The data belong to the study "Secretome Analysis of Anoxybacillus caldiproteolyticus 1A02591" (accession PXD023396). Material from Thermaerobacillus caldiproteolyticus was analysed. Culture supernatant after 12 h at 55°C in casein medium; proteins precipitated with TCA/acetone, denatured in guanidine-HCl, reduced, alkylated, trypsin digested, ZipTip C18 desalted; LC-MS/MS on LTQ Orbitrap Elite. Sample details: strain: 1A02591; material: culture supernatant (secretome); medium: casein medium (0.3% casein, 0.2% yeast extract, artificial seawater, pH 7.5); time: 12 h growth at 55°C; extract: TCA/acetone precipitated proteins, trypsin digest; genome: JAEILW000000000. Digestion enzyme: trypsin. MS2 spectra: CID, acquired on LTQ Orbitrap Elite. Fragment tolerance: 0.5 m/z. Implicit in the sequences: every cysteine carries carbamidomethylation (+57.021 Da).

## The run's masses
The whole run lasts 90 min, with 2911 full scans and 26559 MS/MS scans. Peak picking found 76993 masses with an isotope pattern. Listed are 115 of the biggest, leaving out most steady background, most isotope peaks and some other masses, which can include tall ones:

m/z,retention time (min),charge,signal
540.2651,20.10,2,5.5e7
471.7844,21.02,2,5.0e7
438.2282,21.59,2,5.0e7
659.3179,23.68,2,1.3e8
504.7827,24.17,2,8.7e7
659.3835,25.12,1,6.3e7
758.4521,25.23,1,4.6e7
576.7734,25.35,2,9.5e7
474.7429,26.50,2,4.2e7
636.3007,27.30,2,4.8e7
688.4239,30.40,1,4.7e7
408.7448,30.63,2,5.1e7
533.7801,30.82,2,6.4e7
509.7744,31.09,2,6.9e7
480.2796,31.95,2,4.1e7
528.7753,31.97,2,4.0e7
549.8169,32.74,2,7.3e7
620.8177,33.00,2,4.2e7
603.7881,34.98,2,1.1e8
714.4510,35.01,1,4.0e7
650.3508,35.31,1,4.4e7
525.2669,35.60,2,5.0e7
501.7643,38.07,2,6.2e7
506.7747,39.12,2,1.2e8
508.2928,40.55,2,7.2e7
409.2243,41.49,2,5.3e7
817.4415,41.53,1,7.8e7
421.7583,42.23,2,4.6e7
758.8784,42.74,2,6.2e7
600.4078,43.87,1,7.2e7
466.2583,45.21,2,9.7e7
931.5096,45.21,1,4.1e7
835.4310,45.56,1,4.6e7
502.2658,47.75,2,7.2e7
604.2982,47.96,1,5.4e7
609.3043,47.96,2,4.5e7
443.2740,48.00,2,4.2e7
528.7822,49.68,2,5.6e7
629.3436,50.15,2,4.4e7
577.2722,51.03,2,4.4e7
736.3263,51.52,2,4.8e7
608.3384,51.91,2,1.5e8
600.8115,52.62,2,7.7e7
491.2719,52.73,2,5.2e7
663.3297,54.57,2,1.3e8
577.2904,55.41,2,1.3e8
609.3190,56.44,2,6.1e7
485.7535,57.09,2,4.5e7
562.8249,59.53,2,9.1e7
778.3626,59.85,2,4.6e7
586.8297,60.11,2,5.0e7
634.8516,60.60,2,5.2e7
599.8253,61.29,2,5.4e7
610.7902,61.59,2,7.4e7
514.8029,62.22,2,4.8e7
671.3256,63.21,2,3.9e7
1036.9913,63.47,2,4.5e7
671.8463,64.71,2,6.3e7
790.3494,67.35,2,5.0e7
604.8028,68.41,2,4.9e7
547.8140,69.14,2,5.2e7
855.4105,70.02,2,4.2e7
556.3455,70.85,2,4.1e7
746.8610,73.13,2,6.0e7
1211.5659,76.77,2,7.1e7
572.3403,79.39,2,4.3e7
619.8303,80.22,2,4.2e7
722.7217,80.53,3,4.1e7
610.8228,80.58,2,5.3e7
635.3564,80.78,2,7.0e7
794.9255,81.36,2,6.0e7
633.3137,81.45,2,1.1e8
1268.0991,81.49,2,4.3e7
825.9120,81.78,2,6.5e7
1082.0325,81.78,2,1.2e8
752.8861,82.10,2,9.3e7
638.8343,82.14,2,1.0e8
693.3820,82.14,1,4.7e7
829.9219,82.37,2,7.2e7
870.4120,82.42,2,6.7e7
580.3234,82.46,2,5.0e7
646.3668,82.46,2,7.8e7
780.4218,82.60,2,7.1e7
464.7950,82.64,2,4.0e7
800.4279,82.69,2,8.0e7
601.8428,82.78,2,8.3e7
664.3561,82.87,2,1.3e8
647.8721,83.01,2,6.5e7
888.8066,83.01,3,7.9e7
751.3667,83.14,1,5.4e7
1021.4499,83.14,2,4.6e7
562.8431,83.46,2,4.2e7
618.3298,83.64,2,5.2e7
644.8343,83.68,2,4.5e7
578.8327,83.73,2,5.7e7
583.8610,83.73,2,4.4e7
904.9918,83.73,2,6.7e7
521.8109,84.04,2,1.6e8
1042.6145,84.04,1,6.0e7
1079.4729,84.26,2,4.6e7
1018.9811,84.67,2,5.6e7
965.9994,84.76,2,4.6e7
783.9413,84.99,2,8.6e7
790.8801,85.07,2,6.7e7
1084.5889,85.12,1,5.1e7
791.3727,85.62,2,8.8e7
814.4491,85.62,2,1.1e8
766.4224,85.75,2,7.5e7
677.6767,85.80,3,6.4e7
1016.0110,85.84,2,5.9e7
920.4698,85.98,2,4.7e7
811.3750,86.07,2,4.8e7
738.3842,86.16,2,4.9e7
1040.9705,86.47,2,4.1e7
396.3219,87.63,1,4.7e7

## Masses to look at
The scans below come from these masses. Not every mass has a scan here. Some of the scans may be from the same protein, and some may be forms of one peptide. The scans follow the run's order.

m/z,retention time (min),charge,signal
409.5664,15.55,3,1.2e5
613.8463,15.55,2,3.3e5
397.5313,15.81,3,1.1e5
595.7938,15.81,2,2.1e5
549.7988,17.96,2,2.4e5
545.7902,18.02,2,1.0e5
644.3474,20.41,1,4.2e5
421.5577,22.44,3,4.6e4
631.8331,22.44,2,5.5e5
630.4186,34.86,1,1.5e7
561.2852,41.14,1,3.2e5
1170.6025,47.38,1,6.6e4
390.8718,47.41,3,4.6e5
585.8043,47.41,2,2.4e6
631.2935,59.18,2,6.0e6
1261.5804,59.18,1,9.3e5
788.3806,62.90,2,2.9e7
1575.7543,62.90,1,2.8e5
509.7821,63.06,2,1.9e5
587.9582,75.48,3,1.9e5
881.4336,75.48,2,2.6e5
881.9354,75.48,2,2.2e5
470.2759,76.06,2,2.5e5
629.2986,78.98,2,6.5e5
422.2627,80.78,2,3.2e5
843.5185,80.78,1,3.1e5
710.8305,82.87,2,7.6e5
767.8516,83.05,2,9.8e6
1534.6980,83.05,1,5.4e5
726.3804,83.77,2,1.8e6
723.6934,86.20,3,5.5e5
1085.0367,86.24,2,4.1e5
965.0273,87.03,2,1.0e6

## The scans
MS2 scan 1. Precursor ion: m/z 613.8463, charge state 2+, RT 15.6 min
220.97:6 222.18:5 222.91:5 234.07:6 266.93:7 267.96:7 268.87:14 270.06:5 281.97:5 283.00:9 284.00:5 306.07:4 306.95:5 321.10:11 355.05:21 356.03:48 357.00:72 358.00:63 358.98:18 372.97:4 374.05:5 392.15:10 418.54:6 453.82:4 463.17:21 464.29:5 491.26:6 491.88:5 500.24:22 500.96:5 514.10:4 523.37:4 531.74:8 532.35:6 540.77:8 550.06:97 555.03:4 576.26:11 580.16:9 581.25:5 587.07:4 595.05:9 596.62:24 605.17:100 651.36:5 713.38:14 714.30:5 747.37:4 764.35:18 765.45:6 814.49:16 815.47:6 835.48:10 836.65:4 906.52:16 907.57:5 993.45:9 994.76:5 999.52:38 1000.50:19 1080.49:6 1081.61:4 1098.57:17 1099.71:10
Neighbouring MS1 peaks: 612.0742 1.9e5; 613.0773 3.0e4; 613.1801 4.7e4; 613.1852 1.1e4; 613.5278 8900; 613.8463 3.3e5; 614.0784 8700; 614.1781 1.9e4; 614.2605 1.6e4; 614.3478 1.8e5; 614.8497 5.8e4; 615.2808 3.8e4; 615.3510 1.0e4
Peak assignments: 234.07 y2; 321.10 y3; 392.15 y4; 463.17 y5; 576.26 y6; 713.38 y7; 357.00 y7++; 814.49 y8; 999.52 y10; 500.24 y10++; 1098.57 y11; 550.06 y11++; 651.36 b6; 764.35 b7; 835.48 b8; 906.52 b9; 993.45 b10; 747.37 b7-NH3; 540.77 b11++ or y11-H2O++; 605.17 parent-H2O++; 464.29 y5 M+1; 714.30 y7 M+1; 765.45 b7 M+1; 815.47 y8 M+1; 836.65 b8 M+1; 907.57 b9 M+1; 1000.50 y10 M+1; 1099.71 y11 M+1
Ranking: {"KVGQTHIAASSK": "very high, 99%"}
Protein: Phosphoserine aminotransferase (serC, A0A7V9Z663, Thermaerobacillus caldiproteolyticus)

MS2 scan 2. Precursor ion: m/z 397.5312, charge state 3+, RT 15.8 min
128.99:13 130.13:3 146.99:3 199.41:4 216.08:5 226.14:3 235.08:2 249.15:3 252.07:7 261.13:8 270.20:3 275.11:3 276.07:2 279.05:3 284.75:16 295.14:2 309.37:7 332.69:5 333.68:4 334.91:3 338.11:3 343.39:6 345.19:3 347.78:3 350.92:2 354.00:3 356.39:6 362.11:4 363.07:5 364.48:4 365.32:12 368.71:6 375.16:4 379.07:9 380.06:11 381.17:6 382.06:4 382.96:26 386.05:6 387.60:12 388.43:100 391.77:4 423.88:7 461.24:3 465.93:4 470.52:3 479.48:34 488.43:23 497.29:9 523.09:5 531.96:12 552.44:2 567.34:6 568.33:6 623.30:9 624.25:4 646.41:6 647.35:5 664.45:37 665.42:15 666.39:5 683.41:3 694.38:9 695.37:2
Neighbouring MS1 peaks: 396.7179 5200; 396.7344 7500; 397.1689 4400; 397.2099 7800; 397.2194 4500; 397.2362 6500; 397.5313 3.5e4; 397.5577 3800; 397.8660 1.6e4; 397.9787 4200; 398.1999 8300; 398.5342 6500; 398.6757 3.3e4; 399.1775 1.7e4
Peak assignments: 261.13 y2; 497.29 y4; 568.33 y5; 284.75 y5++; 683.41 y6; 488.43 y8++; 216.08 b2; 345.19 b3; 623.30 b5; 694.38 b6; 128.99 y1-H2O; 388.43 b7-H2O++; 479.48 y8-H2O++ or y4-H2O; 624.25 b5 M+1; 695.37 b6 M+1
Ranking: {"SKEYDAVHNK": "very high, 99%"}
Protein: Phosphoserine aminotransferase (serC, A0A7V9Z663, Thermaerobacillus caldiproteolyticus)

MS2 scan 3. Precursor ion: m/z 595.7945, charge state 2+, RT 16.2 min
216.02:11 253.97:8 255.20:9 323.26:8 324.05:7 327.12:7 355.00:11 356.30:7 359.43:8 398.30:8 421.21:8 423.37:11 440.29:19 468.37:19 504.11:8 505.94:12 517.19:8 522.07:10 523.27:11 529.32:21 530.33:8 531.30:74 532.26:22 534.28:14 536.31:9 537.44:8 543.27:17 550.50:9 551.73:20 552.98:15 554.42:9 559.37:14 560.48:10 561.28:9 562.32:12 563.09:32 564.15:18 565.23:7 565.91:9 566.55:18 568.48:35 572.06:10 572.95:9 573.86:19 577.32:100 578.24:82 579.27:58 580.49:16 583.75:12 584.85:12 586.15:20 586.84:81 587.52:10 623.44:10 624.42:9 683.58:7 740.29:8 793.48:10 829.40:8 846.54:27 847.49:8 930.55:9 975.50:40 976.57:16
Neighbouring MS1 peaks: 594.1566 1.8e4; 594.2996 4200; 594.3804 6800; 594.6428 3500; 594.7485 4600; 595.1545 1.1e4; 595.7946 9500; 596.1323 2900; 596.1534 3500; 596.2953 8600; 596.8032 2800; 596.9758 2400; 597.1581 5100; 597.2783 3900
The same neutral mass as scan 2, in a different charge state and at about the same time. Shared peaks include scan 2's b5, y5 and y6.
Peak assignments: 398.30 y3; 568.48 y5; 683.58 y6; 846.54 y7; 975.50 y8; 623.44 b5; 793.48 b7; 930.55 b8; 327.12 b3-H2O; 586.84 parent-H2O++; 847.49 y7 M+1; 976.57 y8 M+1
Ranking: {"SKEYDAVHNK": "very high, 99%"}
Protein: Phosphoserine aminotransferase (serC, A0A7V9Z663, Thermaerobacillus caldiproteolyticus)

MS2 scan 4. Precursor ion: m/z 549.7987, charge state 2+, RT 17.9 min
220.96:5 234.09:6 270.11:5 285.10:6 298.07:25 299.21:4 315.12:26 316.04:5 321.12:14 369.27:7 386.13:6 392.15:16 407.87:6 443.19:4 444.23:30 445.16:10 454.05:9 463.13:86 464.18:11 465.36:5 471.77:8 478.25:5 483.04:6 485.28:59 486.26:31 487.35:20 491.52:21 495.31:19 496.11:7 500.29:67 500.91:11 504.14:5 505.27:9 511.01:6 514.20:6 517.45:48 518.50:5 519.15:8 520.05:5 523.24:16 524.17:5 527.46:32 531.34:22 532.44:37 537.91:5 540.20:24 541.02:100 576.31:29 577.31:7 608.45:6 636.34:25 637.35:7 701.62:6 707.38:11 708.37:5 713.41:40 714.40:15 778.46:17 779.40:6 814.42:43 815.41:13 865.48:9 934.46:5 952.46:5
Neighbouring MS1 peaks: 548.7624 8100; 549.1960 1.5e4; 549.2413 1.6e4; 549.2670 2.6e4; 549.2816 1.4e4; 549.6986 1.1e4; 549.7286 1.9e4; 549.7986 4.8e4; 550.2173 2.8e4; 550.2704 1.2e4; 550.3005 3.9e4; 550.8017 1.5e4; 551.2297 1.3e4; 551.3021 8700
Against scan 1, this peptide measures about 128.10 Da lighter. Shared peaks include that scan's y2, y3, y4, y5, y6, y7, y8 and y10++. Shifted by that mass: scan 1's b6 to 523.24 (b5 here), b7 to 636.34 (b6 here), b8 to 707.38 (b7 here), b9 to 778.46 (b8 here), b10 to 865.48 (b9 here).
Peak assignments: 234.09 y2; 321.12 y3; 392.15 y4; 463.13 y5; 576.31 y6; 713.41 y7; 814.42 y8; 407.87 y8++; 471.77 y9++; 500.29 y10++; 285.10 b3; 386.13 b4; 523.24 b5; 636.34 b6; 707.38 b7; 778.46 b8; 865.48 b9; 952.46 b10; 369.27 b4-NH3; 505.27 b5-H2O; 934.46 b10-H2O; 541.02 parent-H2O++; 464.18 y5 M+1; 524.17 b5 M+1; 577.31 y6 M+1; 637.35 b6 M+1; 708.37 b7 M+1; 714.40 y7 M+1; 779.40 b8 M+1; 815.41 y8 M+1
Ranking: {"VGQTHIAASSK": "very high, 99%"}
Protein: Phosphoserine aminotransferase (serC, A0A7V9Z663, Thermaerobacillus caldiproteolyticus)

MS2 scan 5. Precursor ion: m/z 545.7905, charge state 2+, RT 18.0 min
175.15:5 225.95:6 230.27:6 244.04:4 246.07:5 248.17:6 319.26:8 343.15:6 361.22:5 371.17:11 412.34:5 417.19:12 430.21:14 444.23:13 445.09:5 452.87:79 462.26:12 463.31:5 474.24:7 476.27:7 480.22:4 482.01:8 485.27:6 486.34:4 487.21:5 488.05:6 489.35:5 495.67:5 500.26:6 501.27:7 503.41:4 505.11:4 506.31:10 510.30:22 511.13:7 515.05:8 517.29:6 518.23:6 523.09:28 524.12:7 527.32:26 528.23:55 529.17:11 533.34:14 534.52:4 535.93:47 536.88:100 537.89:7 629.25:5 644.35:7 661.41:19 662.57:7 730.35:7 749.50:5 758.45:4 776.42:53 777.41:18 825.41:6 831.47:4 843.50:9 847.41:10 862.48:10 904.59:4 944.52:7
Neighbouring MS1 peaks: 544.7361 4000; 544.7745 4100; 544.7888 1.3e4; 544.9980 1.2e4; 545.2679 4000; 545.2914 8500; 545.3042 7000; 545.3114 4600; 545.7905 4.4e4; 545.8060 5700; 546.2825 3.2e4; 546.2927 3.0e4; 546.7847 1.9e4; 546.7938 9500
Peak assignments: 248.17 y2; 361.22 y3; 462.26 y4; 533.34 y5; 661.41 y6; 776.42 y7; 904.59 y8; 452.87 y8++; 510.30 y9++; 430.21 b4; 629.25 b6; 730.35 b7; 843.50 b8; 944.52 b9; 343.15 y3-H2O; 644.35 y6-NH3; 758.45 y7-H2O; 412.34 b4-H2O; 825.41 b8-H2O; 536.88 parent-H2O++; 463.31 y4 M+1; 534.52 y5 M+1; 662.57 y6 M+1; 777.41 y7 M+1
Ranking: {"ADKDQATLTK": "very high, 99%"}
Protein: DNA-binding MarR family transcriptional regulator (HNR31_000148, A0A7W0BWH2, Thermaerobacillus caldiproteolyticus)

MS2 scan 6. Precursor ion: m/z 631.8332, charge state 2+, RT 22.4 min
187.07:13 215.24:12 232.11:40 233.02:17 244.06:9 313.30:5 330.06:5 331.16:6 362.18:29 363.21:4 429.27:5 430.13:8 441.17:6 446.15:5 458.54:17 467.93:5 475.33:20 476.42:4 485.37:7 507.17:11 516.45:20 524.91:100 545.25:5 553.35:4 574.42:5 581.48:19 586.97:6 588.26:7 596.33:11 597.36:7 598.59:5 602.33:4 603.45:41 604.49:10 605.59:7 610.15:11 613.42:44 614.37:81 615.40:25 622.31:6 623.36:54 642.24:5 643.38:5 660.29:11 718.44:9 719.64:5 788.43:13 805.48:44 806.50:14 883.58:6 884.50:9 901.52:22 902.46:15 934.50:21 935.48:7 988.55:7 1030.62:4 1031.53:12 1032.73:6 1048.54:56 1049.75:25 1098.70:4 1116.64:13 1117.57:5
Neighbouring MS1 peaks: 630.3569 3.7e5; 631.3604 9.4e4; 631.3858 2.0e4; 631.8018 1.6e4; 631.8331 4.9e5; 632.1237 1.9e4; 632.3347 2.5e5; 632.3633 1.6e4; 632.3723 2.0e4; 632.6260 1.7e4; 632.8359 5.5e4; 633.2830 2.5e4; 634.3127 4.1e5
Peak assignments: 362.18 y3; 475.33 y4; 603.45 y5; 718.44 y6; 805.48 y7; 934.50 y8; 467.93 y8++; 1048.54 y9; 524.91 y9++; 581.48 y10++; 215.24 b2; 545.25 b5; 660.29 b6; 788.43 b7; 901.52 b8; 988.55 b9; 1116.64 b10; 1030.62 y9-H2O; 1031.53 y9-NH3; 441.17 b4-NH3; 642.24 b6-H2O; 643.38 b6-NH3; 883.58 b8-H2O; 884.50 b8-NH3; 1098.70 b10-H2O; 187.07 a2; 363.21 y3 M+1; 476.42 y4 M+1; 604.49 y5 M+1; 719.64 y6 M+1; 806.50 y7 M+1; 902.46 b8 M+1; 935.48 y8 M+1; 1032.73 y9-NH3 M+1; 1117.57 b10 M+1
Ranking: {"TLNESDKISQK": "very high, 99%"}
Protein: DNA-binding MarR family transcriptional regulator (HNR31_000148, A0A7W0BWH2, Thermaerobacillus caldiproteolyticus)

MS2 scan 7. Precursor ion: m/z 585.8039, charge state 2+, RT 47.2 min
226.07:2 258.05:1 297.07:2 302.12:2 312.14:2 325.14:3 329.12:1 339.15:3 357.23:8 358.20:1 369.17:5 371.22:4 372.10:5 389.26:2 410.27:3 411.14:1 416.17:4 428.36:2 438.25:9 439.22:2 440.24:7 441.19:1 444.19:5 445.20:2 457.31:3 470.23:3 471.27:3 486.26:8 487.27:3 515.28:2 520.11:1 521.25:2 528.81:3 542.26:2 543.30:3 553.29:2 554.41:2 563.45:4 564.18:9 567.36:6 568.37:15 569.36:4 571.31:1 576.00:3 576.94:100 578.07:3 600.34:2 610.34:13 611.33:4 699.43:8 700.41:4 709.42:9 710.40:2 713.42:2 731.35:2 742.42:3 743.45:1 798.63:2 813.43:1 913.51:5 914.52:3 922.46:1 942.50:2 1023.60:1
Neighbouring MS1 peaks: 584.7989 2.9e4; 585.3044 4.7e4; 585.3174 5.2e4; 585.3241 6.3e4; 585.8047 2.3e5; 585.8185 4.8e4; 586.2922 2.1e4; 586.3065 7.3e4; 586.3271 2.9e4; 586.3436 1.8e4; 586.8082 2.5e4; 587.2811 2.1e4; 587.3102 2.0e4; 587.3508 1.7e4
Peak assignments: 312.14 y2; 369.17 y3; 440.24 y4; 553.29 y5; 610.34 y6; 709.42 y7; 913.51 y9; 457.31 y9++; 521.25 y10++; 731.35 b7; 297.07 b3-H2O; 444.19 b4-H2O; 543.30 b5-H2O; 600.34 b6-H2O; 713.42 b7-H2O; 576.94 parent-H2O++; 441.19 y4 M+1; 611.33 y6 M+1; 710.40 y7 M+1; 914.52 y9 M+1
Ranking: {"EQGFVGLAGHR": "very high, 99%"}
Protein: Phosphoserine aminotransferase (serC, A0A7V9Z663, Thermaerobacillus caldiproteolyticus)

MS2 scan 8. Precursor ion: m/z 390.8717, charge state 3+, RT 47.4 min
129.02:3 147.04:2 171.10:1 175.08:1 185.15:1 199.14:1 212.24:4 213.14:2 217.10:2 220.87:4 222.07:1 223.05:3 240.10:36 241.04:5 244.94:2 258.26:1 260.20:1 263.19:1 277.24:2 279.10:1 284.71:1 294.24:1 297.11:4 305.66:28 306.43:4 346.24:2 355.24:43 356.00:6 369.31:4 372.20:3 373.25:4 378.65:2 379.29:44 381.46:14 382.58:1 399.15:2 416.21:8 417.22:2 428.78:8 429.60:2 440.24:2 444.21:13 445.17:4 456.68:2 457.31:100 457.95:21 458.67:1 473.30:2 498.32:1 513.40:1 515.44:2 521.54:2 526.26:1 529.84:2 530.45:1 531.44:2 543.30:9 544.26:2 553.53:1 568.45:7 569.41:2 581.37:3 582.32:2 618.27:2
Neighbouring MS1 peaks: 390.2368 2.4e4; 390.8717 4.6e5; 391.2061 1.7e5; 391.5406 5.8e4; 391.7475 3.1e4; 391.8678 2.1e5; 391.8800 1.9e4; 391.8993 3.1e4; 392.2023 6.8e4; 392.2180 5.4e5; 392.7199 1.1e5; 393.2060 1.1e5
The same neutral mass as scan 7, at another charge and at about the same time. Recurring here: scan 7's y3, y4 and y9++.
Peak assignments: 369.31 y3; 440.24 y4; 277.24 y5++; 305.66 y6++; 355.24 y7++; 428.78 y8++; 457.31 y9++; 240.10 b2-H2O; 444.21 b4-H2O; 543.30 b5-H2O
Ranking: {"EQGFVGLAGHR": "very high, 99%"}
Protein: Phosphoserine aminotransferase (serC, A0A7V9Z663, Thermaerobacillus caldiproteolyticus)

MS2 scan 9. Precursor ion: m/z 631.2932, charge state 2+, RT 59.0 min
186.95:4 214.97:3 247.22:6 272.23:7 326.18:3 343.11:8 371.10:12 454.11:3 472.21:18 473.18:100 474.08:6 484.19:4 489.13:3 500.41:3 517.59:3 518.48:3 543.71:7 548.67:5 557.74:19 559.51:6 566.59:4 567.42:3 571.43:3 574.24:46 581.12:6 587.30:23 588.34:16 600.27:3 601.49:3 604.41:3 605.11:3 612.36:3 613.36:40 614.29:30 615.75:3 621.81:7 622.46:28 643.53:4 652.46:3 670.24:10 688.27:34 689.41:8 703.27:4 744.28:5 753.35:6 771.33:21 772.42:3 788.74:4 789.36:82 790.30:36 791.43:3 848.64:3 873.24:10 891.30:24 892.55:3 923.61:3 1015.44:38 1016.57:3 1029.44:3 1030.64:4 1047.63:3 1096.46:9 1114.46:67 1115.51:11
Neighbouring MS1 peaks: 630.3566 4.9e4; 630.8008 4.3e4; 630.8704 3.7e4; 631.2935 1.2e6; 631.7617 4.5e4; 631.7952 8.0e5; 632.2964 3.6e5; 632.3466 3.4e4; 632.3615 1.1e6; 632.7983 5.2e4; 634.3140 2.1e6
Peak assignments: 247.22 y2; 473.18 y4; 574.24 y5; 703.27 y6; 790.30 y7; 891.30 y8; 214.97 b2; 272.23 b3; 371.10 b4; 472.21 b5; 688.27 b7; 789.36 b8; 1015.44 b10; 1114.46 b11; 1029.44 y10-H2O; 454.11 b5-H2O; 670.24 b7-H2O; 771.33 b8-H2O; 1096.46 b11-H2O; 343.11 a4; 622.46 parent-H2O++; 474.08 y4 M+1; 689.41 b7 M+1; 772.42 b8-H2O M+1; 791.43 y7 M+1; 1016.57 b10 M+1; 1115.51 b11 M+1
Ranking: {"DVGVTSETPEVE": "very high, 99%"}
Protein: Peptide/nickel transport system substrate-binding protein (HNR31_003217, A0A7W0C114, Thermaerobacillus caldiproteolyticus)

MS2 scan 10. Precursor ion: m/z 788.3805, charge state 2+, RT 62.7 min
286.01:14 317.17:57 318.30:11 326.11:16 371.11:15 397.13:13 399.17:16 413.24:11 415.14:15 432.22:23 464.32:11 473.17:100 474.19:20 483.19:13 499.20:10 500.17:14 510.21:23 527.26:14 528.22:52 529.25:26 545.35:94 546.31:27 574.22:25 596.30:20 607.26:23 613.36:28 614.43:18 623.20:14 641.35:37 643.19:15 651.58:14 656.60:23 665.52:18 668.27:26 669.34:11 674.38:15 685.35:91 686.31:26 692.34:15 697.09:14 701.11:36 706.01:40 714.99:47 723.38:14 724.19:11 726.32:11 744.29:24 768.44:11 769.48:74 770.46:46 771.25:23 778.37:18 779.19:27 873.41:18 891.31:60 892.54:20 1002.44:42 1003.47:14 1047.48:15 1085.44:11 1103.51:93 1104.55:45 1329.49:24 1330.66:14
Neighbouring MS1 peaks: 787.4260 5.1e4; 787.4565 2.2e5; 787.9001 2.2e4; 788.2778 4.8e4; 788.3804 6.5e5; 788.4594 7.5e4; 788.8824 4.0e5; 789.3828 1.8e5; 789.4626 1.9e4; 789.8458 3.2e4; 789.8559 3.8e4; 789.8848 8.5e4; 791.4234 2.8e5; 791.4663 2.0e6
Compared with scan 9, the neutral mass is about 314.17 Da heavier. Shared peaks include scan 9's y4, y5 and y8. Shifted by that mass: that scan's b2 to 529.25 (b4 here), b4 to 685.35 (b6 here), b7 to 1002.44 (b9 here), b8 to 1103.51 (b10 here), b10 to 1329.49 (b12 here).
Peak assignments: 473.17 y4; 574.22 y5; 891.31 y8; 1047.48 y10; 529.25 b4; 685.35 b6; 873.41 b8; 1002.44 b9; 1103.51 b10; 1329.49 b12; 714.99 b13++; 668.27 b6-NH3; 768.44 b7-H2O; 1085.44 b10-H2O; 779.19 parent-H2O++; 474.19 y4 M+1; 669.34 b6-NH3 M+1; 686.31 b6 M+1; 1003.47 b9 M+1; 1104.55 b10 M+1; 1330.66 b12 M+1
Ranking: {"WKDVGVTSETPEVE": "very high, 99%"}
Protein: Peptide/nickel transport system substrate-binding protein (HNR31_003217, A0A7W0C114, Thermaerobacillus caldiproteolyticus)

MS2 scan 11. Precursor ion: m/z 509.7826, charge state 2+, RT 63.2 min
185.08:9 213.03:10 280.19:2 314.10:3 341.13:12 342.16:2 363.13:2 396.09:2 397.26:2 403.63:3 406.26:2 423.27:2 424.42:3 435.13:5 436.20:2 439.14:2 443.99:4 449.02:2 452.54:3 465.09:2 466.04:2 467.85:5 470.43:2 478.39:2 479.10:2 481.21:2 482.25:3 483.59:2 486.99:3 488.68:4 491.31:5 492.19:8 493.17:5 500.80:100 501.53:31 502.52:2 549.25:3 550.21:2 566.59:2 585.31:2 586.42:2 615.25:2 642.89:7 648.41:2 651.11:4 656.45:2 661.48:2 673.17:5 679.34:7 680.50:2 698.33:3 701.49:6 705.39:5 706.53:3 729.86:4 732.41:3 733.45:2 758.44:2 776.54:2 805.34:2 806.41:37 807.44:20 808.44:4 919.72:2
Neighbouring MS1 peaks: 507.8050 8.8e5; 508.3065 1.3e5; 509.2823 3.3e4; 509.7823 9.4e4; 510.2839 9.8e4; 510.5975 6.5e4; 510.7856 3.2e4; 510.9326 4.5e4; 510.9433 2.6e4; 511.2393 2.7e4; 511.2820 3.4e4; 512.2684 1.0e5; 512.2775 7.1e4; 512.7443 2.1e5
Peak assignments: 549.25 y4; 705.39 y6; 806.41 y7; 213.03 b2; 314.10 b3; 470.43 b5; 185.08 a2; 500.80 parent-H2O++; 807.44 y7 M+1
Ranking: {"VLTGVWSEK": "very high, 99%"}
Protein: Phosphoserine aminotransferase (serC, A0A7V9Z663, Thermaerobacillus caldiproteolyticus)

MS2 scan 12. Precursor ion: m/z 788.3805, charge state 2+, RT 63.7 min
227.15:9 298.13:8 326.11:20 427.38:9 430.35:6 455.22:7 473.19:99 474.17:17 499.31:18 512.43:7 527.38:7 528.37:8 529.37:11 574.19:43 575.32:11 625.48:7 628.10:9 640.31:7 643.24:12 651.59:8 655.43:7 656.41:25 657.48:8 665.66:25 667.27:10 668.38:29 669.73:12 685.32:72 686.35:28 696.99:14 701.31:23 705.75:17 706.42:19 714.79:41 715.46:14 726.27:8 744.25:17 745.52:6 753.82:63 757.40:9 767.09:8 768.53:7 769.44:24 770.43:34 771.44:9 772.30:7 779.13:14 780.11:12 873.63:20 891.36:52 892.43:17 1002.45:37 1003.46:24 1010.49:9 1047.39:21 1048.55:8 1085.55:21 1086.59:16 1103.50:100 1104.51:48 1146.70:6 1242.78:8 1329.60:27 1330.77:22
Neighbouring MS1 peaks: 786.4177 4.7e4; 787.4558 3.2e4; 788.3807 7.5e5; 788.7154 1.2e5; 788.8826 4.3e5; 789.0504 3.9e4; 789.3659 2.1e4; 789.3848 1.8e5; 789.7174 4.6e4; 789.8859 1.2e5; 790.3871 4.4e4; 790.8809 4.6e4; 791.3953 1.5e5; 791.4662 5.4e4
The same precursor as scan 10. Recurring here: scan 10's b9, b10, b12, b13++, y4, y5, y8 and y10.
Peak assignments: 473.19 y4; 574.19 y5; 891.36 y8; 1047.39 y10; 1146.70 y11; 430.35 b3; 529.37 b4; 685.32 b6; 1002.45 b9; 1103.50 b10; 1329.60 b12; 714.79 b13++; 455.22 y4-H2O; 298.13 b2-NH3; 667.27 b6-H2O; 668.38 b6-NH3; 769.44 b7-NH3; 1085.55 b10-H2O; 474.17 y4 M+1; 575.32 y5 M+1; 686.35 b6 M+1; 892.43 y8 M+1; 1003.46 b9 M+1; 1048.55 y10 M+1; 1086.59 b10-H2O M+1; 1104.51 b10 M+1; 1330.77 b12 M+1
Ranking: {"WKDVGVTSETPEVE": "very high, 99%"}
Protein: Peptide/nickel transport system substrate-binding protein (HNR31_003217, A0A7W0C114, Thermaerobacillus caldiproteolyticus)

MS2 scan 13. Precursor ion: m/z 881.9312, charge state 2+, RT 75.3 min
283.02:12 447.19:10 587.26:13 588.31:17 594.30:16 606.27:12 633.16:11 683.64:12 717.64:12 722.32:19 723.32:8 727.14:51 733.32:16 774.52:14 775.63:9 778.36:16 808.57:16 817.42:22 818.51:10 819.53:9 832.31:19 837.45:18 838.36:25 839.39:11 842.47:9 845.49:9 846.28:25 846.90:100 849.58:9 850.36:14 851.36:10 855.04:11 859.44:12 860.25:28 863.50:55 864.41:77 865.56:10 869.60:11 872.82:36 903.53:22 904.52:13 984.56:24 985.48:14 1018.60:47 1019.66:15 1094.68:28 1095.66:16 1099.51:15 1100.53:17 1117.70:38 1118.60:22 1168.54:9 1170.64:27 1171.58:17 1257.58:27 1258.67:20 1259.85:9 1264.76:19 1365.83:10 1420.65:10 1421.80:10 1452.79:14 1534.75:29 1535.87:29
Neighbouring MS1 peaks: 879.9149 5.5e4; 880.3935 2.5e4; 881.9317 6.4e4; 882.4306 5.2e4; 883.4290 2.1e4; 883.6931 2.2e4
Peak assignments: 447.19 y3; 594.30 y4; 722.32 y5; 984.56 y7; 1099.51 y8; 1170.64 y9; 1257.58 y10; 1420.65 y11; 1534.75 y12; 778.36 b7; 1168.54 b10; 808.57 b13++; 859.44 b8-H2O; 872.82 parent-H2O++; 723.32 y5 M+1; 985.48 y7 M+1; 1171.58 y9 M+1; 1258.67 y10 M+1; 1421.80 y11 M+1; 1535.87 y12 M+1
Ranking: {"VKNYSADVYQFNWK isolated at M+1": "very high, 98%"}
Protein: Peptide/nickel transport system substrate-binding protein (HNR31_003217, A0A7W0C114, Thermaerobacillus caldiproteolyticus)

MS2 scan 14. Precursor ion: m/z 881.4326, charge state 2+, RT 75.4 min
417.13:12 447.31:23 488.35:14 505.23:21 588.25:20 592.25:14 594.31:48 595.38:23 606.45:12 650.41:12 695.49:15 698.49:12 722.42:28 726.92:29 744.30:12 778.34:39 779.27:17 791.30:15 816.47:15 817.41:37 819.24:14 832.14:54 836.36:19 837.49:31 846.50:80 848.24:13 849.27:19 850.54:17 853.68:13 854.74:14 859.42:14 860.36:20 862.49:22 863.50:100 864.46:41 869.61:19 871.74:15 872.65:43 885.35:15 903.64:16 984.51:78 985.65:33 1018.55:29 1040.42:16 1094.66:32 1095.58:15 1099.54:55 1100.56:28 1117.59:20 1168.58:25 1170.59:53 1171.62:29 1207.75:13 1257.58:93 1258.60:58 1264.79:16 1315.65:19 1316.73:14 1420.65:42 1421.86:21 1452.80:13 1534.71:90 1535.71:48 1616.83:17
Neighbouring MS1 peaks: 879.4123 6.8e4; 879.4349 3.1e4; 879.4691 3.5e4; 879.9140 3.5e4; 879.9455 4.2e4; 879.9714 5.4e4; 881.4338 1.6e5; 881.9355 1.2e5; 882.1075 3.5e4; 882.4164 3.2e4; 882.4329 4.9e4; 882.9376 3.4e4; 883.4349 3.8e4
Peak assignments: 447.31 y3; 594.31 y4; 722.42 y5; 885.35 y6; 984.51 y7; 1099.54 y8; 1170.59 y9; 1257.58 y10; 1420.65 y11; 1534.71 y12; 832.14 y13++; 505.23 b4; 592.25 b5; 778.34 b7; 1040.42 b9; 1168.58 b10; 1315.65 b11; 488.35 b4-NH3; 859.42 b8-H2O; 860.36 b8-NH3; 872.65 parent-H2O++; 595.38 y4 M+1; 779.27 b7 M+1; 985.65 y7 M+1; 1100.56 y8 M+1; 1171.62 y9 M+1; 1258.60 y10 M+1; 1316.73 b11 M+1; 1535.71 y12 M+1
Ranking: {"VKNYSADVYQFNWK": "very high, 99%"}
Protein: Peptide/nickel transport system substrate-binding protein (HNR31_003217, A0A7W0C114, Thermaerobacillus caldiproteolyticus)

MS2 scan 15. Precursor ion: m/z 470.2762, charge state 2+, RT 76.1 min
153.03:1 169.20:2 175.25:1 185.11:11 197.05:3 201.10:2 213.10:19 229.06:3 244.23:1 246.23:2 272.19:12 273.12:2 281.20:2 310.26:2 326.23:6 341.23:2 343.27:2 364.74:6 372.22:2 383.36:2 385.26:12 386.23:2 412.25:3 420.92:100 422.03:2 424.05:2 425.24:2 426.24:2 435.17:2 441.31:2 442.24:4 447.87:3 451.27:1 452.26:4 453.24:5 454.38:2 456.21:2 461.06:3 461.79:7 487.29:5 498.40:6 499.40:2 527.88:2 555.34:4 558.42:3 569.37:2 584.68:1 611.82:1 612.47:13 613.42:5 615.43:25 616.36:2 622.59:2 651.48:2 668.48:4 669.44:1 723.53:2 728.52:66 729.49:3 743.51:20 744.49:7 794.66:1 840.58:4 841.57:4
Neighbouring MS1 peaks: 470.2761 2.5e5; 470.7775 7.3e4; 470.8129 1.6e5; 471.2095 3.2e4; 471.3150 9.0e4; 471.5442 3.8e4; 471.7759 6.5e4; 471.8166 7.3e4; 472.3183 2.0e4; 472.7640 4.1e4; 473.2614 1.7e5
Peak assignments: 272.19 y2; 385.26 y3; 498.40 y4; 612.47 y5; 743.51 y6; 840.58 y7; 420.92 y7++; 197.05 b2; 442.24 b4; 555.34 b5; 668.48 b6; 169.20 a2; 386.23 y3 M+1; 499.40 y4 M+1; 613.42 y5 M+1; 669.44 b6 M+1; 744.49 y6 M+1
Ranking: {"VPMNLLPR": "very high, 99%"}
Protein: Phosphoserine aminotransferase (serC, A0A7V9Z663, Thermaerobacillus caldiproteolyticus)

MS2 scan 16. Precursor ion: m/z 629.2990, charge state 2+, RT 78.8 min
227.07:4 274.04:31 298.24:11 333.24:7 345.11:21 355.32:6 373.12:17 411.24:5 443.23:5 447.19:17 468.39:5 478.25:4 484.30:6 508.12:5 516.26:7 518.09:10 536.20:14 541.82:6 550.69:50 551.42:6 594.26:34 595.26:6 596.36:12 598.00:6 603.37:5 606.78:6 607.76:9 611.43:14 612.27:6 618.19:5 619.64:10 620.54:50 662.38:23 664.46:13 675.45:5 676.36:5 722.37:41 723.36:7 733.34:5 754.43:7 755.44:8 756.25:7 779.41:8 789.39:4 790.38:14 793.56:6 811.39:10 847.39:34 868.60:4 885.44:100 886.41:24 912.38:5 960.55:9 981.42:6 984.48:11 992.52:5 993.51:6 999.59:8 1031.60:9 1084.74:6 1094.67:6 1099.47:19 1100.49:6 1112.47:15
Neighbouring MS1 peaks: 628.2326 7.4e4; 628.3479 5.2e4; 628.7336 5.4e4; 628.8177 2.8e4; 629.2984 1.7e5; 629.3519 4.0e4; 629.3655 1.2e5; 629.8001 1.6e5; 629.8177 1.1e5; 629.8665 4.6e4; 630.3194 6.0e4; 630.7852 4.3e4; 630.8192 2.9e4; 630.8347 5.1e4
Against scan 14, this peptide measures about 504.27 Da lighter. Recurring here: that scan's y3, y4, y5, y6, y7 and y8. Moved by the same mass: scan 14's b7 to 274.04 (b3 here), b9 to 536.20 (b5 here), b11 to 811.39 (b7 here).
Peak assignments: 333.24 y2; 447.19 y3; 594.26 y4; 722.37 y5; 885.44 y6; 443.23 y6++; 984.48 y7; 1099.47 y8; 550.69 y8++; 274.04 b3; 373.12 b4; 536.20 b5; 811.39 b7; 345.11 a4; 620.54 parent-H2O++; 595.26 y4 M+1; 723.36 y5 M+1; 886.41 y6 M+1; 1100.49 y8 M+1
Ranking: {"SADVYQFNWK": "very high, 99%"}
Protein: Peptide/nickel transport system substrate-binding protein (HNR31_003217, A0A7W0C114, Thermaerobacillus caldiproteolyticus)

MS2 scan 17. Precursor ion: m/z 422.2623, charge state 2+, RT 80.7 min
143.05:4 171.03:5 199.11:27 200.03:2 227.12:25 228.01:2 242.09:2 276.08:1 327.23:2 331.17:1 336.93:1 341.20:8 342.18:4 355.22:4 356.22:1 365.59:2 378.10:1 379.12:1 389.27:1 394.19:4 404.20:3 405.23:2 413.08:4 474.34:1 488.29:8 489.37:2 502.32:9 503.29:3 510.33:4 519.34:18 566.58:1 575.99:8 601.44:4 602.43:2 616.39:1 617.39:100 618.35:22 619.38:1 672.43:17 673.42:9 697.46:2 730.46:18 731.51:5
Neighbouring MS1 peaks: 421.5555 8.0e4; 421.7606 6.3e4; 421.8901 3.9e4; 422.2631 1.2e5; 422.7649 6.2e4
Peak assignments: 389.27 y3; 502.32 y4; 617.39 y5; 730.46 y6; 227.12 b2; 342.18 b3; 697.46 b6; 199.11 a2; 503.29 y4 M+1; 618.35 y5 M+1; 731.51 y6 M+1
Ranking: {"ILDLLEK": "very high, 99%"}
Protein: DNA-binding MarR family transcriptional regulator (HNR31_000148, A0A7W0BWH2, Thermaerobacillus caldiproteolyticus)

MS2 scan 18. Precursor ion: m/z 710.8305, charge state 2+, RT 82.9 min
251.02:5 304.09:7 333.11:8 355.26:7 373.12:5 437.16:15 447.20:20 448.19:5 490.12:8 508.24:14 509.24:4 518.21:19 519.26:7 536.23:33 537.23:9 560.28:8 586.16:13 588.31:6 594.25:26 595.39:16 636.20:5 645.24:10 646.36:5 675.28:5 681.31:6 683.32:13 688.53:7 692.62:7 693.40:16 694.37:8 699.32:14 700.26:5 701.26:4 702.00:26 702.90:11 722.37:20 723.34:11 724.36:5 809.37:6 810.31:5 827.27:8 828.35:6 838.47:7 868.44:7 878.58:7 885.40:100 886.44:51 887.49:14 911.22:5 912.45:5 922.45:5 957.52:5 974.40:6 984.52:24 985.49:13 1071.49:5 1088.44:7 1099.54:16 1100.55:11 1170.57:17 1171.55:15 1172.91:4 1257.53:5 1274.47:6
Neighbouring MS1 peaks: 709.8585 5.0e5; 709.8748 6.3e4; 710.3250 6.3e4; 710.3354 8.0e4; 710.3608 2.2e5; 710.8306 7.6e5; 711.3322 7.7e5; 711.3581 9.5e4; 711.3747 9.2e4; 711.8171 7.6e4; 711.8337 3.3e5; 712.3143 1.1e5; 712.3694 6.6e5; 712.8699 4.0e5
Against scan 16, the neutral mass is about 163.06 Da heavier. Shared peaks include that scan's y2, y3, y4, y5, y6, y7 and y8. Shifted by that mass: that scan's b3 to 437.16 (b4 here), b4 to 536.23 (b5 here), b5 to 699.32 (b6 here), b7 to 974.40 (b8 here).
Peak assignments: 333.11 y2; 447.20 y3; 594.25 y4; 722.37 y5; 885.40 y6; 984.52 y7; 1099.54 y8; 1170.57 y9; 251.02 b2; 437.16 b4; 536.23 b5; 699.32 b6; 827.27 b7; 974.40 b8; 1088.44 b9; 1274.47 b10; 868.44 y6-NH3; 304.09 b3-H2O; 518.21 b5-H2O; 681.31 b6-H2O; 809.37 b7-H2O; 957.52 b8-NH3; 1071.49 b9-NH3; 508.24 a5; 702.00 parent-H2O++; 448.19 y3 M+1; 519.26 b5-H2O M+1; 537.23 b5 M+1; 700.26 b6 M+1; 723.34 y5 M+1; 886.44 y6 M+1; 985.49 y7 M+1; 1100.55 y8 M+1; 1171.55 y9 M+1
Ranking: {"YSADVYQFNWK": "very high, 99%"}
Protein: Peptide/nickel transport system substrate-binding protein (HNR31_003217, A0A7W0C114, Thermaerobacillus caldiproteolyticus)

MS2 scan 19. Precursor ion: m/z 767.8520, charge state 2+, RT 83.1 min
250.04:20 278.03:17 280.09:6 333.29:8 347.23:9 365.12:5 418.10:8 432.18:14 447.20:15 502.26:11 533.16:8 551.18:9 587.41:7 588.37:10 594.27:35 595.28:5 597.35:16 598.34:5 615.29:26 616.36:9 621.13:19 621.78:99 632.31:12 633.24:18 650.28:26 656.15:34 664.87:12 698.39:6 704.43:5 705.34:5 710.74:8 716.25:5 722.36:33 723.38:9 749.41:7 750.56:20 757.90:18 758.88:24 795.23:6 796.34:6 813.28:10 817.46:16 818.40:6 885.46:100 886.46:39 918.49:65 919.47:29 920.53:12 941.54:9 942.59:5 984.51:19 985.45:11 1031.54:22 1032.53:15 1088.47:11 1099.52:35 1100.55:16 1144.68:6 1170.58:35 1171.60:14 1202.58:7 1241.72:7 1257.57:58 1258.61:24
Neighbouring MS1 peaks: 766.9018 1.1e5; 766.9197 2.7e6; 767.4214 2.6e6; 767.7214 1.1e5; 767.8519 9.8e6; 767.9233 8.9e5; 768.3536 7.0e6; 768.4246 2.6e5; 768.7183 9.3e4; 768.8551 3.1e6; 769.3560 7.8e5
Compared with scan 18, the neutral mass is about 114.04 Da heavier. Shared peaks include that scan's y2, y3, y4, y5, y6, y7, y8 and y9. Moved by the same mass: scan 18's b2 to 365.12 (b3 here), b4 to 551.18 (b5 here), b5 to 650.28 (b6 here), b6 to 813.28 (b7 here), b7 to 941.54 (b8 here).
Peak assignments: 333.29 y2; 447.20 y3; 594.27 y4; 722.36 y5; 885.46 y6; 984.51 y7; 1099.52 y8; 1170.58 y9; 1257.57 y10; 710.74 y11++; 278.03 b2; 365.12 b3; 551.18 b5; 650.28 b6; 813.28 b7; 941.54 b8; 1088.47 b9; 1202.58 b10; 704.43 y5-H2O; 705.34 y5-NH3; 347.23 b3-H2O; 418.10 b4-H2O; 533.16 b5-H2O; 632.31 b6-H2O; 633.24 b6-NH3; 795.23 b7-H2O; 250.04 a2; 758.88 parent-H2O++; 595.28 y4 M+1; 723.38 y5 M+1; 886.46 y6 M+1; 942.59 b8 M+1; 985.45 y7 M+1; 1100.55 y8 M+1; 1171.60 y9 M+1; 1258.61 y10 M+1
Ranking: {"NYSADVYQFNWK": "very high, 99%"}
Protein: Peptide/nickel transport system substrate-binding protein (HNR31_003217, A0A7W0C114, Thermaerobacillus caldiproteolyticus)

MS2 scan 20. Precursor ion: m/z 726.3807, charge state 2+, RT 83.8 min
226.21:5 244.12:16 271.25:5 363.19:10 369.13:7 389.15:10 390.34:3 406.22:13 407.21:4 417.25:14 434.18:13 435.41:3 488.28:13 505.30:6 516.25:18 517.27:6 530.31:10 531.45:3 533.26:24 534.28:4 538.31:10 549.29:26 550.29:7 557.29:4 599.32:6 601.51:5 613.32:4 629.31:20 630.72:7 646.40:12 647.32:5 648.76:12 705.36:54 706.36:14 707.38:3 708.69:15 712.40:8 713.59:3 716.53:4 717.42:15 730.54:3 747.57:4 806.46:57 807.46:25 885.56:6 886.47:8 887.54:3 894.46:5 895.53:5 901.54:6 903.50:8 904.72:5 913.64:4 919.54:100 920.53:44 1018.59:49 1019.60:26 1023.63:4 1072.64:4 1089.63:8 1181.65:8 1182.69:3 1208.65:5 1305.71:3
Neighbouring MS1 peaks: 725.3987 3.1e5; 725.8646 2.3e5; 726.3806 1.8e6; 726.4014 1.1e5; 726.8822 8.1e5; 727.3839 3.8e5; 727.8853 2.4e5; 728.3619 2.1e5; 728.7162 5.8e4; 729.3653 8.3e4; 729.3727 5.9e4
Relative to scan 11, this peptide measures about 433.20 Da heavier. The peaks in common include that scan's y4, y6 and y7. Moved by the same mass: scan 11's b2 to 646.40 (b6 here), b3 to 747.57 (b7 here), b5 to 903.50 (b9 here).
Peak assignments: 363.19 y3; 549.29 y4; 705.36 y6; 806.46 y7; 919.54 y8; 1018.59 y9; 1181.65 y10; 271.25 b3; 434.18 b4; 533.26 b5; 646.40 b6; 747.57 b7; 903.50 b9; 1089.63 b10; 1305.71 b12; 901.54 y8-H2O; 417.25 b4-NH3; 516.25 b5-NH3; 629.31 b6-NH3; 730.54 b7-NH3; 885.56 b9-H2O; 886.47 b9-NH3; 1072.64 b10-NH3; 406.22 a4; 505.30 a5; 717.42 parent-H2O++; 517.27 b5-NH3 M+1; 534.28 b5 M+1; 550.29 y4 M+1; 647.32 b6 M+1; 706.36 y6 M+1; 807.46 y7 M+1; 887.54 b9-NH3 M+1; 920.53 y8 M+1; 1019.60 y9 M+1; 1182.69 y10 M+1
Ranking: {"VGNYVLTGVWSEK": "very high, 99%"}
Protein: Phosphoserine aminotransferase (serC, A0A7V9Z663, Thermaerobacillus caldiproteolyticus)

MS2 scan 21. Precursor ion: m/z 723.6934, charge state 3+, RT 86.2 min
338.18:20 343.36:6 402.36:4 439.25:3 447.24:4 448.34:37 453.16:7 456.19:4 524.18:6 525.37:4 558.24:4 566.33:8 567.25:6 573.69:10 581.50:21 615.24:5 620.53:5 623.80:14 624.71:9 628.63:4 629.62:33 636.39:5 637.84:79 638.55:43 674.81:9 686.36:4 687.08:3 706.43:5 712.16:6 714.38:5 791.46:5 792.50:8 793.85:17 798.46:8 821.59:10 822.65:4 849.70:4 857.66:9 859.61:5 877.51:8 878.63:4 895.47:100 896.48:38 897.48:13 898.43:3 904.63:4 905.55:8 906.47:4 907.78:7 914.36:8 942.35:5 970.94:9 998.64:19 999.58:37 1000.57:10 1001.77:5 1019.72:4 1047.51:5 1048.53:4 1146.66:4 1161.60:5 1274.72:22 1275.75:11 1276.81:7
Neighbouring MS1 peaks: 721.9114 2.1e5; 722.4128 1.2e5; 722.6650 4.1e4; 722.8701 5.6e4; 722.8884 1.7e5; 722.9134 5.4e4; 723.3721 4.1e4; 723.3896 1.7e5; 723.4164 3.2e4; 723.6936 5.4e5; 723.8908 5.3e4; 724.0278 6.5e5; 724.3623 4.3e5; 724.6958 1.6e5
Peak assignments: 338.18 y2; 453.16 y3; 566.33 y4; 798.46 y6; 895.47 y7; 448.34 y7++; 674.81 y11++; 857.66 y14++; 914.36 y15++; 970.94 y16++; 343.36 b3; 456.19 b4; 821.59 b7; 1047.51 b9; 1161.60 b10; 581.50 b10++; 1274.72 b11; 637.84 b11++; 686.36 b12++; 877.51 y7-H2O; 793.85 b14-H2O++ or b14-NH3++; 822.65 b7 M+1; 878.63 y7-H2O M+1; 896.48 y7 M+1; 1048.53 b9 M+1; 1275.75 b11 M+1
Ranking: {"NDLLEHVPENLPTMLDYR": "very high, 99%"}
Protein: Phosphoserine aminotransferase (serC, A0A7V9Z663, Thermaerobacillus caldiproteolyticus)

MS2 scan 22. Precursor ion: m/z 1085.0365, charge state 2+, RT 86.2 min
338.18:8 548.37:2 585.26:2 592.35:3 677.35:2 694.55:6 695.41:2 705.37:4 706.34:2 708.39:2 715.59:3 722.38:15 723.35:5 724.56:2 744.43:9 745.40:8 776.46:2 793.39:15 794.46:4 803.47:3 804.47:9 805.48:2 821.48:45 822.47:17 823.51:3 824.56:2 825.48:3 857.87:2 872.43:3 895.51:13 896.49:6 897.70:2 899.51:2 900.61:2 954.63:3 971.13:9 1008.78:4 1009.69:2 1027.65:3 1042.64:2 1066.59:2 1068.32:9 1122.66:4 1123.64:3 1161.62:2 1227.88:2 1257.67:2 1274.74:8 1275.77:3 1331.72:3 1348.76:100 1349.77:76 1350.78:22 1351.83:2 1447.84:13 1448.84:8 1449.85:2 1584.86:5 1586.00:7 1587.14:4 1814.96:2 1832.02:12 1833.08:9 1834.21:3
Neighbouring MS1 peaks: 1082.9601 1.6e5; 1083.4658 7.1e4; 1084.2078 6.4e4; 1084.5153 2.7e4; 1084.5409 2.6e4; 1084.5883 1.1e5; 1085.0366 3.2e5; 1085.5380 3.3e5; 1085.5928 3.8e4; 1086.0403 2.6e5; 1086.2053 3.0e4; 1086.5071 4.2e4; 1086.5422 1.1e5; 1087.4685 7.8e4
Same neutral mass as scan 21, at another charge and at about the same time. Shared peaks include scan 21's b7, b10, b11, y2 and y7.
Peak assignments: 338.18 y2; 895.51 y7; 1008.78 y8; 1122.66 y9; 1348.76 y11; 1447.84 y12; 1584.86 y13; 722.38 b6; 821.48 b7; 1161.62 b10; 1274.74 b11; 1832.02 b16; 548.37 y4-H2O; 1331.72 y11-NH3; 715.59 y12-H2O++; 705.37 b6-NH3; 803.47 b7-H2O; 804.47 b7-NH3; 1257.67 b11-NH3; 1586.00 b14-H2O; 1814.96 b16-NH3; 694.55 a6; 706.34 b6-NH3 M+1; 723.35 b6 M+1; 805.48 b7-NH3 M+1; 822.47 b7 M+1; 896.49 y7 M+1; 1009.69 y8 M+1; 1123.64 y9 M+1; 1275.77 b11 M+1; 1349.77 y11 M+1; 1448.84 y12 M+1; 1587.14 b14-H2O M+1; 1833.08 b16 M+1
Ranking: {"NDLLEHVPENLPTMLDYR": "very high, 99%"}
Protein: Phosphoserine aminotransferase (serC, A0A7V9Z663, Thermaerobacillus caldiproteolyticus)

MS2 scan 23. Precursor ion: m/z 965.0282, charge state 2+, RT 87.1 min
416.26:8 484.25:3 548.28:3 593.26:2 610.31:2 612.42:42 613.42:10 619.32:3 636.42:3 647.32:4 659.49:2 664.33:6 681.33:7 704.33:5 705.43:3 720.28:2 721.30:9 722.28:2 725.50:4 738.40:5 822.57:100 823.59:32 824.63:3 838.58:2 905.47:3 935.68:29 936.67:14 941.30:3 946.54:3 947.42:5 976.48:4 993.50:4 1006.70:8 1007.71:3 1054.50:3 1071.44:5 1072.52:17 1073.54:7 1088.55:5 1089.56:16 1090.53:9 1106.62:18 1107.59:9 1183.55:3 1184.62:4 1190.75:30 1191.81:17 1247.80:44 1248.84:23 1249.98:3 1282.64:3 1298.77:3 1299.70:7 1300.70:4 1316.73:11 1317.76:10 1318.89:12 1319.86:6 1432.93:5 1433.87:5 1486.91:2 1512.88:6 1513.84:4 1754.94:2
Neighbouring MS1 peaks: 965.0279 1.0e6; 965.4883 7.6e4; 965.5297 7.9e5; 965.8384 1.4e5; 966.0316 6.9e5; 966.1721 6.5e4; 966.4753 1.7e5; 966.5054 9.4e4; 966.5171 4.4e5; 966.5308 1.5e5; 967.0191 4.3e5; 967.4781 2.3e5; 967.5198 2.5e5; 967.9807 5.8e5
Peak assignments: 416.26 y3; 612.42 y5; 725.50 y6; 822.57 y7; 935.68 y8; 1006.70 y9; 1190.75 y11; 1247.80 y12; 1318.89 y13; 1432.93 y14; 610.31 b5; 681.33 b6; 738.40 b7; 993.50 b10; 1106.62 b11; 1316.73 b13; 1512.88 b15; 593.26 b5-NH3; 664.33 b6-NH3; 720.28 b7-H2O; 721.30 b7-NH3; 905.47 b9-NH3; 976.48 b10-NH3; 1088.55 b11-H2O; 1089.56 b11-NH3; 1298.77 b13-H2O; 1299.70 b13-NH3; 613.42 y5 M+1; 722.28 b7-NH3 M+1; 823.59 y7 M+1; 936.67 y8 M+1; 1007.71 y9 M+1; 1090.53 b11-NH3 M+1; 1107.59 b11 M+1; 1191.81 y11 M+1; 1248.84 y12 M+1; 1300.70 b13-NH3 M+1; 1317.76 b13 M+1; 1319.86 y13 M+1; 1433.87 y14 M+1; 1513.84 b15 M+1
Ranking: {"AYNFNAGPSALPLPVLQR isolated at M+1": "very high, 99%"}
Protein: Phosphoserine aminotransferase (serC, A0A7V9Z663, Thermaerobacillus caldiproteolyticus)

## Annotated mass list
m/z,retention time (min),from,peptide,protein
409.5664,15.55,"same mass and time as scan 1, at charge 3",KVGQTHIAASSK,serC
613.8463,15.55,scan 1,KVGQTHIAASSK,serC
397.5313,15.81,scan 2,SKEYDAVHNK,serC
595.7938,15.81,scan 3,SKEYDAVHNK,serC
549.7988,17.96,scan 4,VGQTHIAASSK,serC
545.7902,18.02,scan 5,ADKDQATLTK,DNA-binding MarR family transcriptional regulator (A0A7W0BWH2)
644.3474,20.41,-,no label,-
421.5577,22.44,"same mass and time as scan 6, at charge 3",TLNESDKISQK,DNA-binding MarR family transcriptional regulator (A0A7W0BWH2)
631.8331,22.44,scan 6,TLNESDKISQK,DNA-binding MarR family transcriptional regulator (A0A7W0BWH2)
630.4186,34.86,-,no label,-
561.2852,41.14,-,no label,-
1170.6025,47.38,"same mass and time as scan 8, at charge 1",EQGFVGLAGHR,serC
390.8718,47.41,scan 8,EQGFVGLAGHR,serC
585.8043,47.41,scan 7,EQGFVGLAGHR,serC
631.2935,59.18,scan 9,DVGVTSETPEVE,Peptide/nickel transport system substrate-binding protein (A0A7W0C114)
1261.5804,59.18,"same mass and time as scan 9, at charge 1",DVGVTSETPEVE,Peptide/nickel transport system substrate-binding protein (A0A7W0C114)
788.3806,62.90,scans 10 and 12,WKDVGVTSETPEVE,Peptide/nickel transport system substrate-binding protein (A0A7W0C114)
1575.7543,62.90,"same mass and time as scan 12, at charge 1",WKDVGVTSETPEVE,Peptide/nickel transport system substrate-binding protein (A0A7W0C114)
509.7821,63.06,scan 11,VLTGVWSEK,serC
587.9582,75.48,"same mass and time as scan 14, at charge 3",VKNYSADVYQFNWK,Peptide/nickel transport system substrate-binding protein (A0A7W0C114)
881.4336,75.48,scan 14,VKNYSADVYQFNWK,Peptide/nickel transport system substrate-binding protein (A0A7W0C114)
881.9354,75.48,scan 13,VKNYSADVYQFNWK isolated at M+1,Peptide/nickel transport system substrate-binding protein (A0A7W0C114)
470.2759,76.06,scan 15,VPMNLLPR,serC
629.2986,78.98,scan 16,SADVYQFNWK,Peptide/nickel transport system substrate-binding protein (A0A7W0C114)
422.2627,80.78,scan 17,ILDLLEK,DNA-binding MarR family transcriptional regulator (A0A7W0BWH2)
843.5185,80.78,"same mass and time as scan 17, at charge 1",ILDLLEK,DNA-binding MarR family transcriptional regulator (A0A7W0BWH2)
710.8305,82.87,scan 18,YSADVYQFNWK,Peptide/nickel transport system substrate-binding protein (A0A7W0C114)
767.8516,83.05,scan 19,NYSADVYQFNWK,Peptide/nickel transport system substrate-binding protein (A0A7W0C114)
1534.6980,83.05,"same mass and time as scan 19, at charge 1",NYSADVYQFNWK,Peptide/nickel transport system substrate-binding protein (A0A7W0C114)
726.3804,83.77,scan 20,VGNYVLTGVWSEK,serC
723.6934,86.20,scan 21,NDLLEHVPENLPTMLDYR,serC
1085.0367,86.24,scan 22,NDLLEHVPENLPTMLDYR,serC
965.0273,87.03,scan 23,AYNFNAGPSALPLPVLQR isolated at M+1,serC

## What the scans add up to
- Scans 1, 2, 3, 4, 7, 8, 11, 15, 20, 21, 22 and 23: 9 peptides of Phosphoserine aminotransferase (serC, A0A7V9Z663, Thermaerobacillus caldiproteolyticus). These scans cover residues 4-21, 43-52, 83-90, 93-105, 112-123, 209-226 and 317-327 of its 360 residues.
- Scans 5, 6 and 17: 3 peptides of DNA-binding MarR family transcriptional regulator (HNR31_000148, A0A7W0BWH2, Thermaerobacillus caldiproteolyticus). These scans cover residues 43-53 and 59-75 of its 149 residues.
- Scans 9, 10, 12, 13, 14, 16, 18 and 19: 6 peptides of Peptide/nickel transport system substrate-binding protein (HNR31_003217, A0A7W0C114, Thermaerobacillus caldiproteolyticus). These scans cover residues 570-597 of its 597 residues.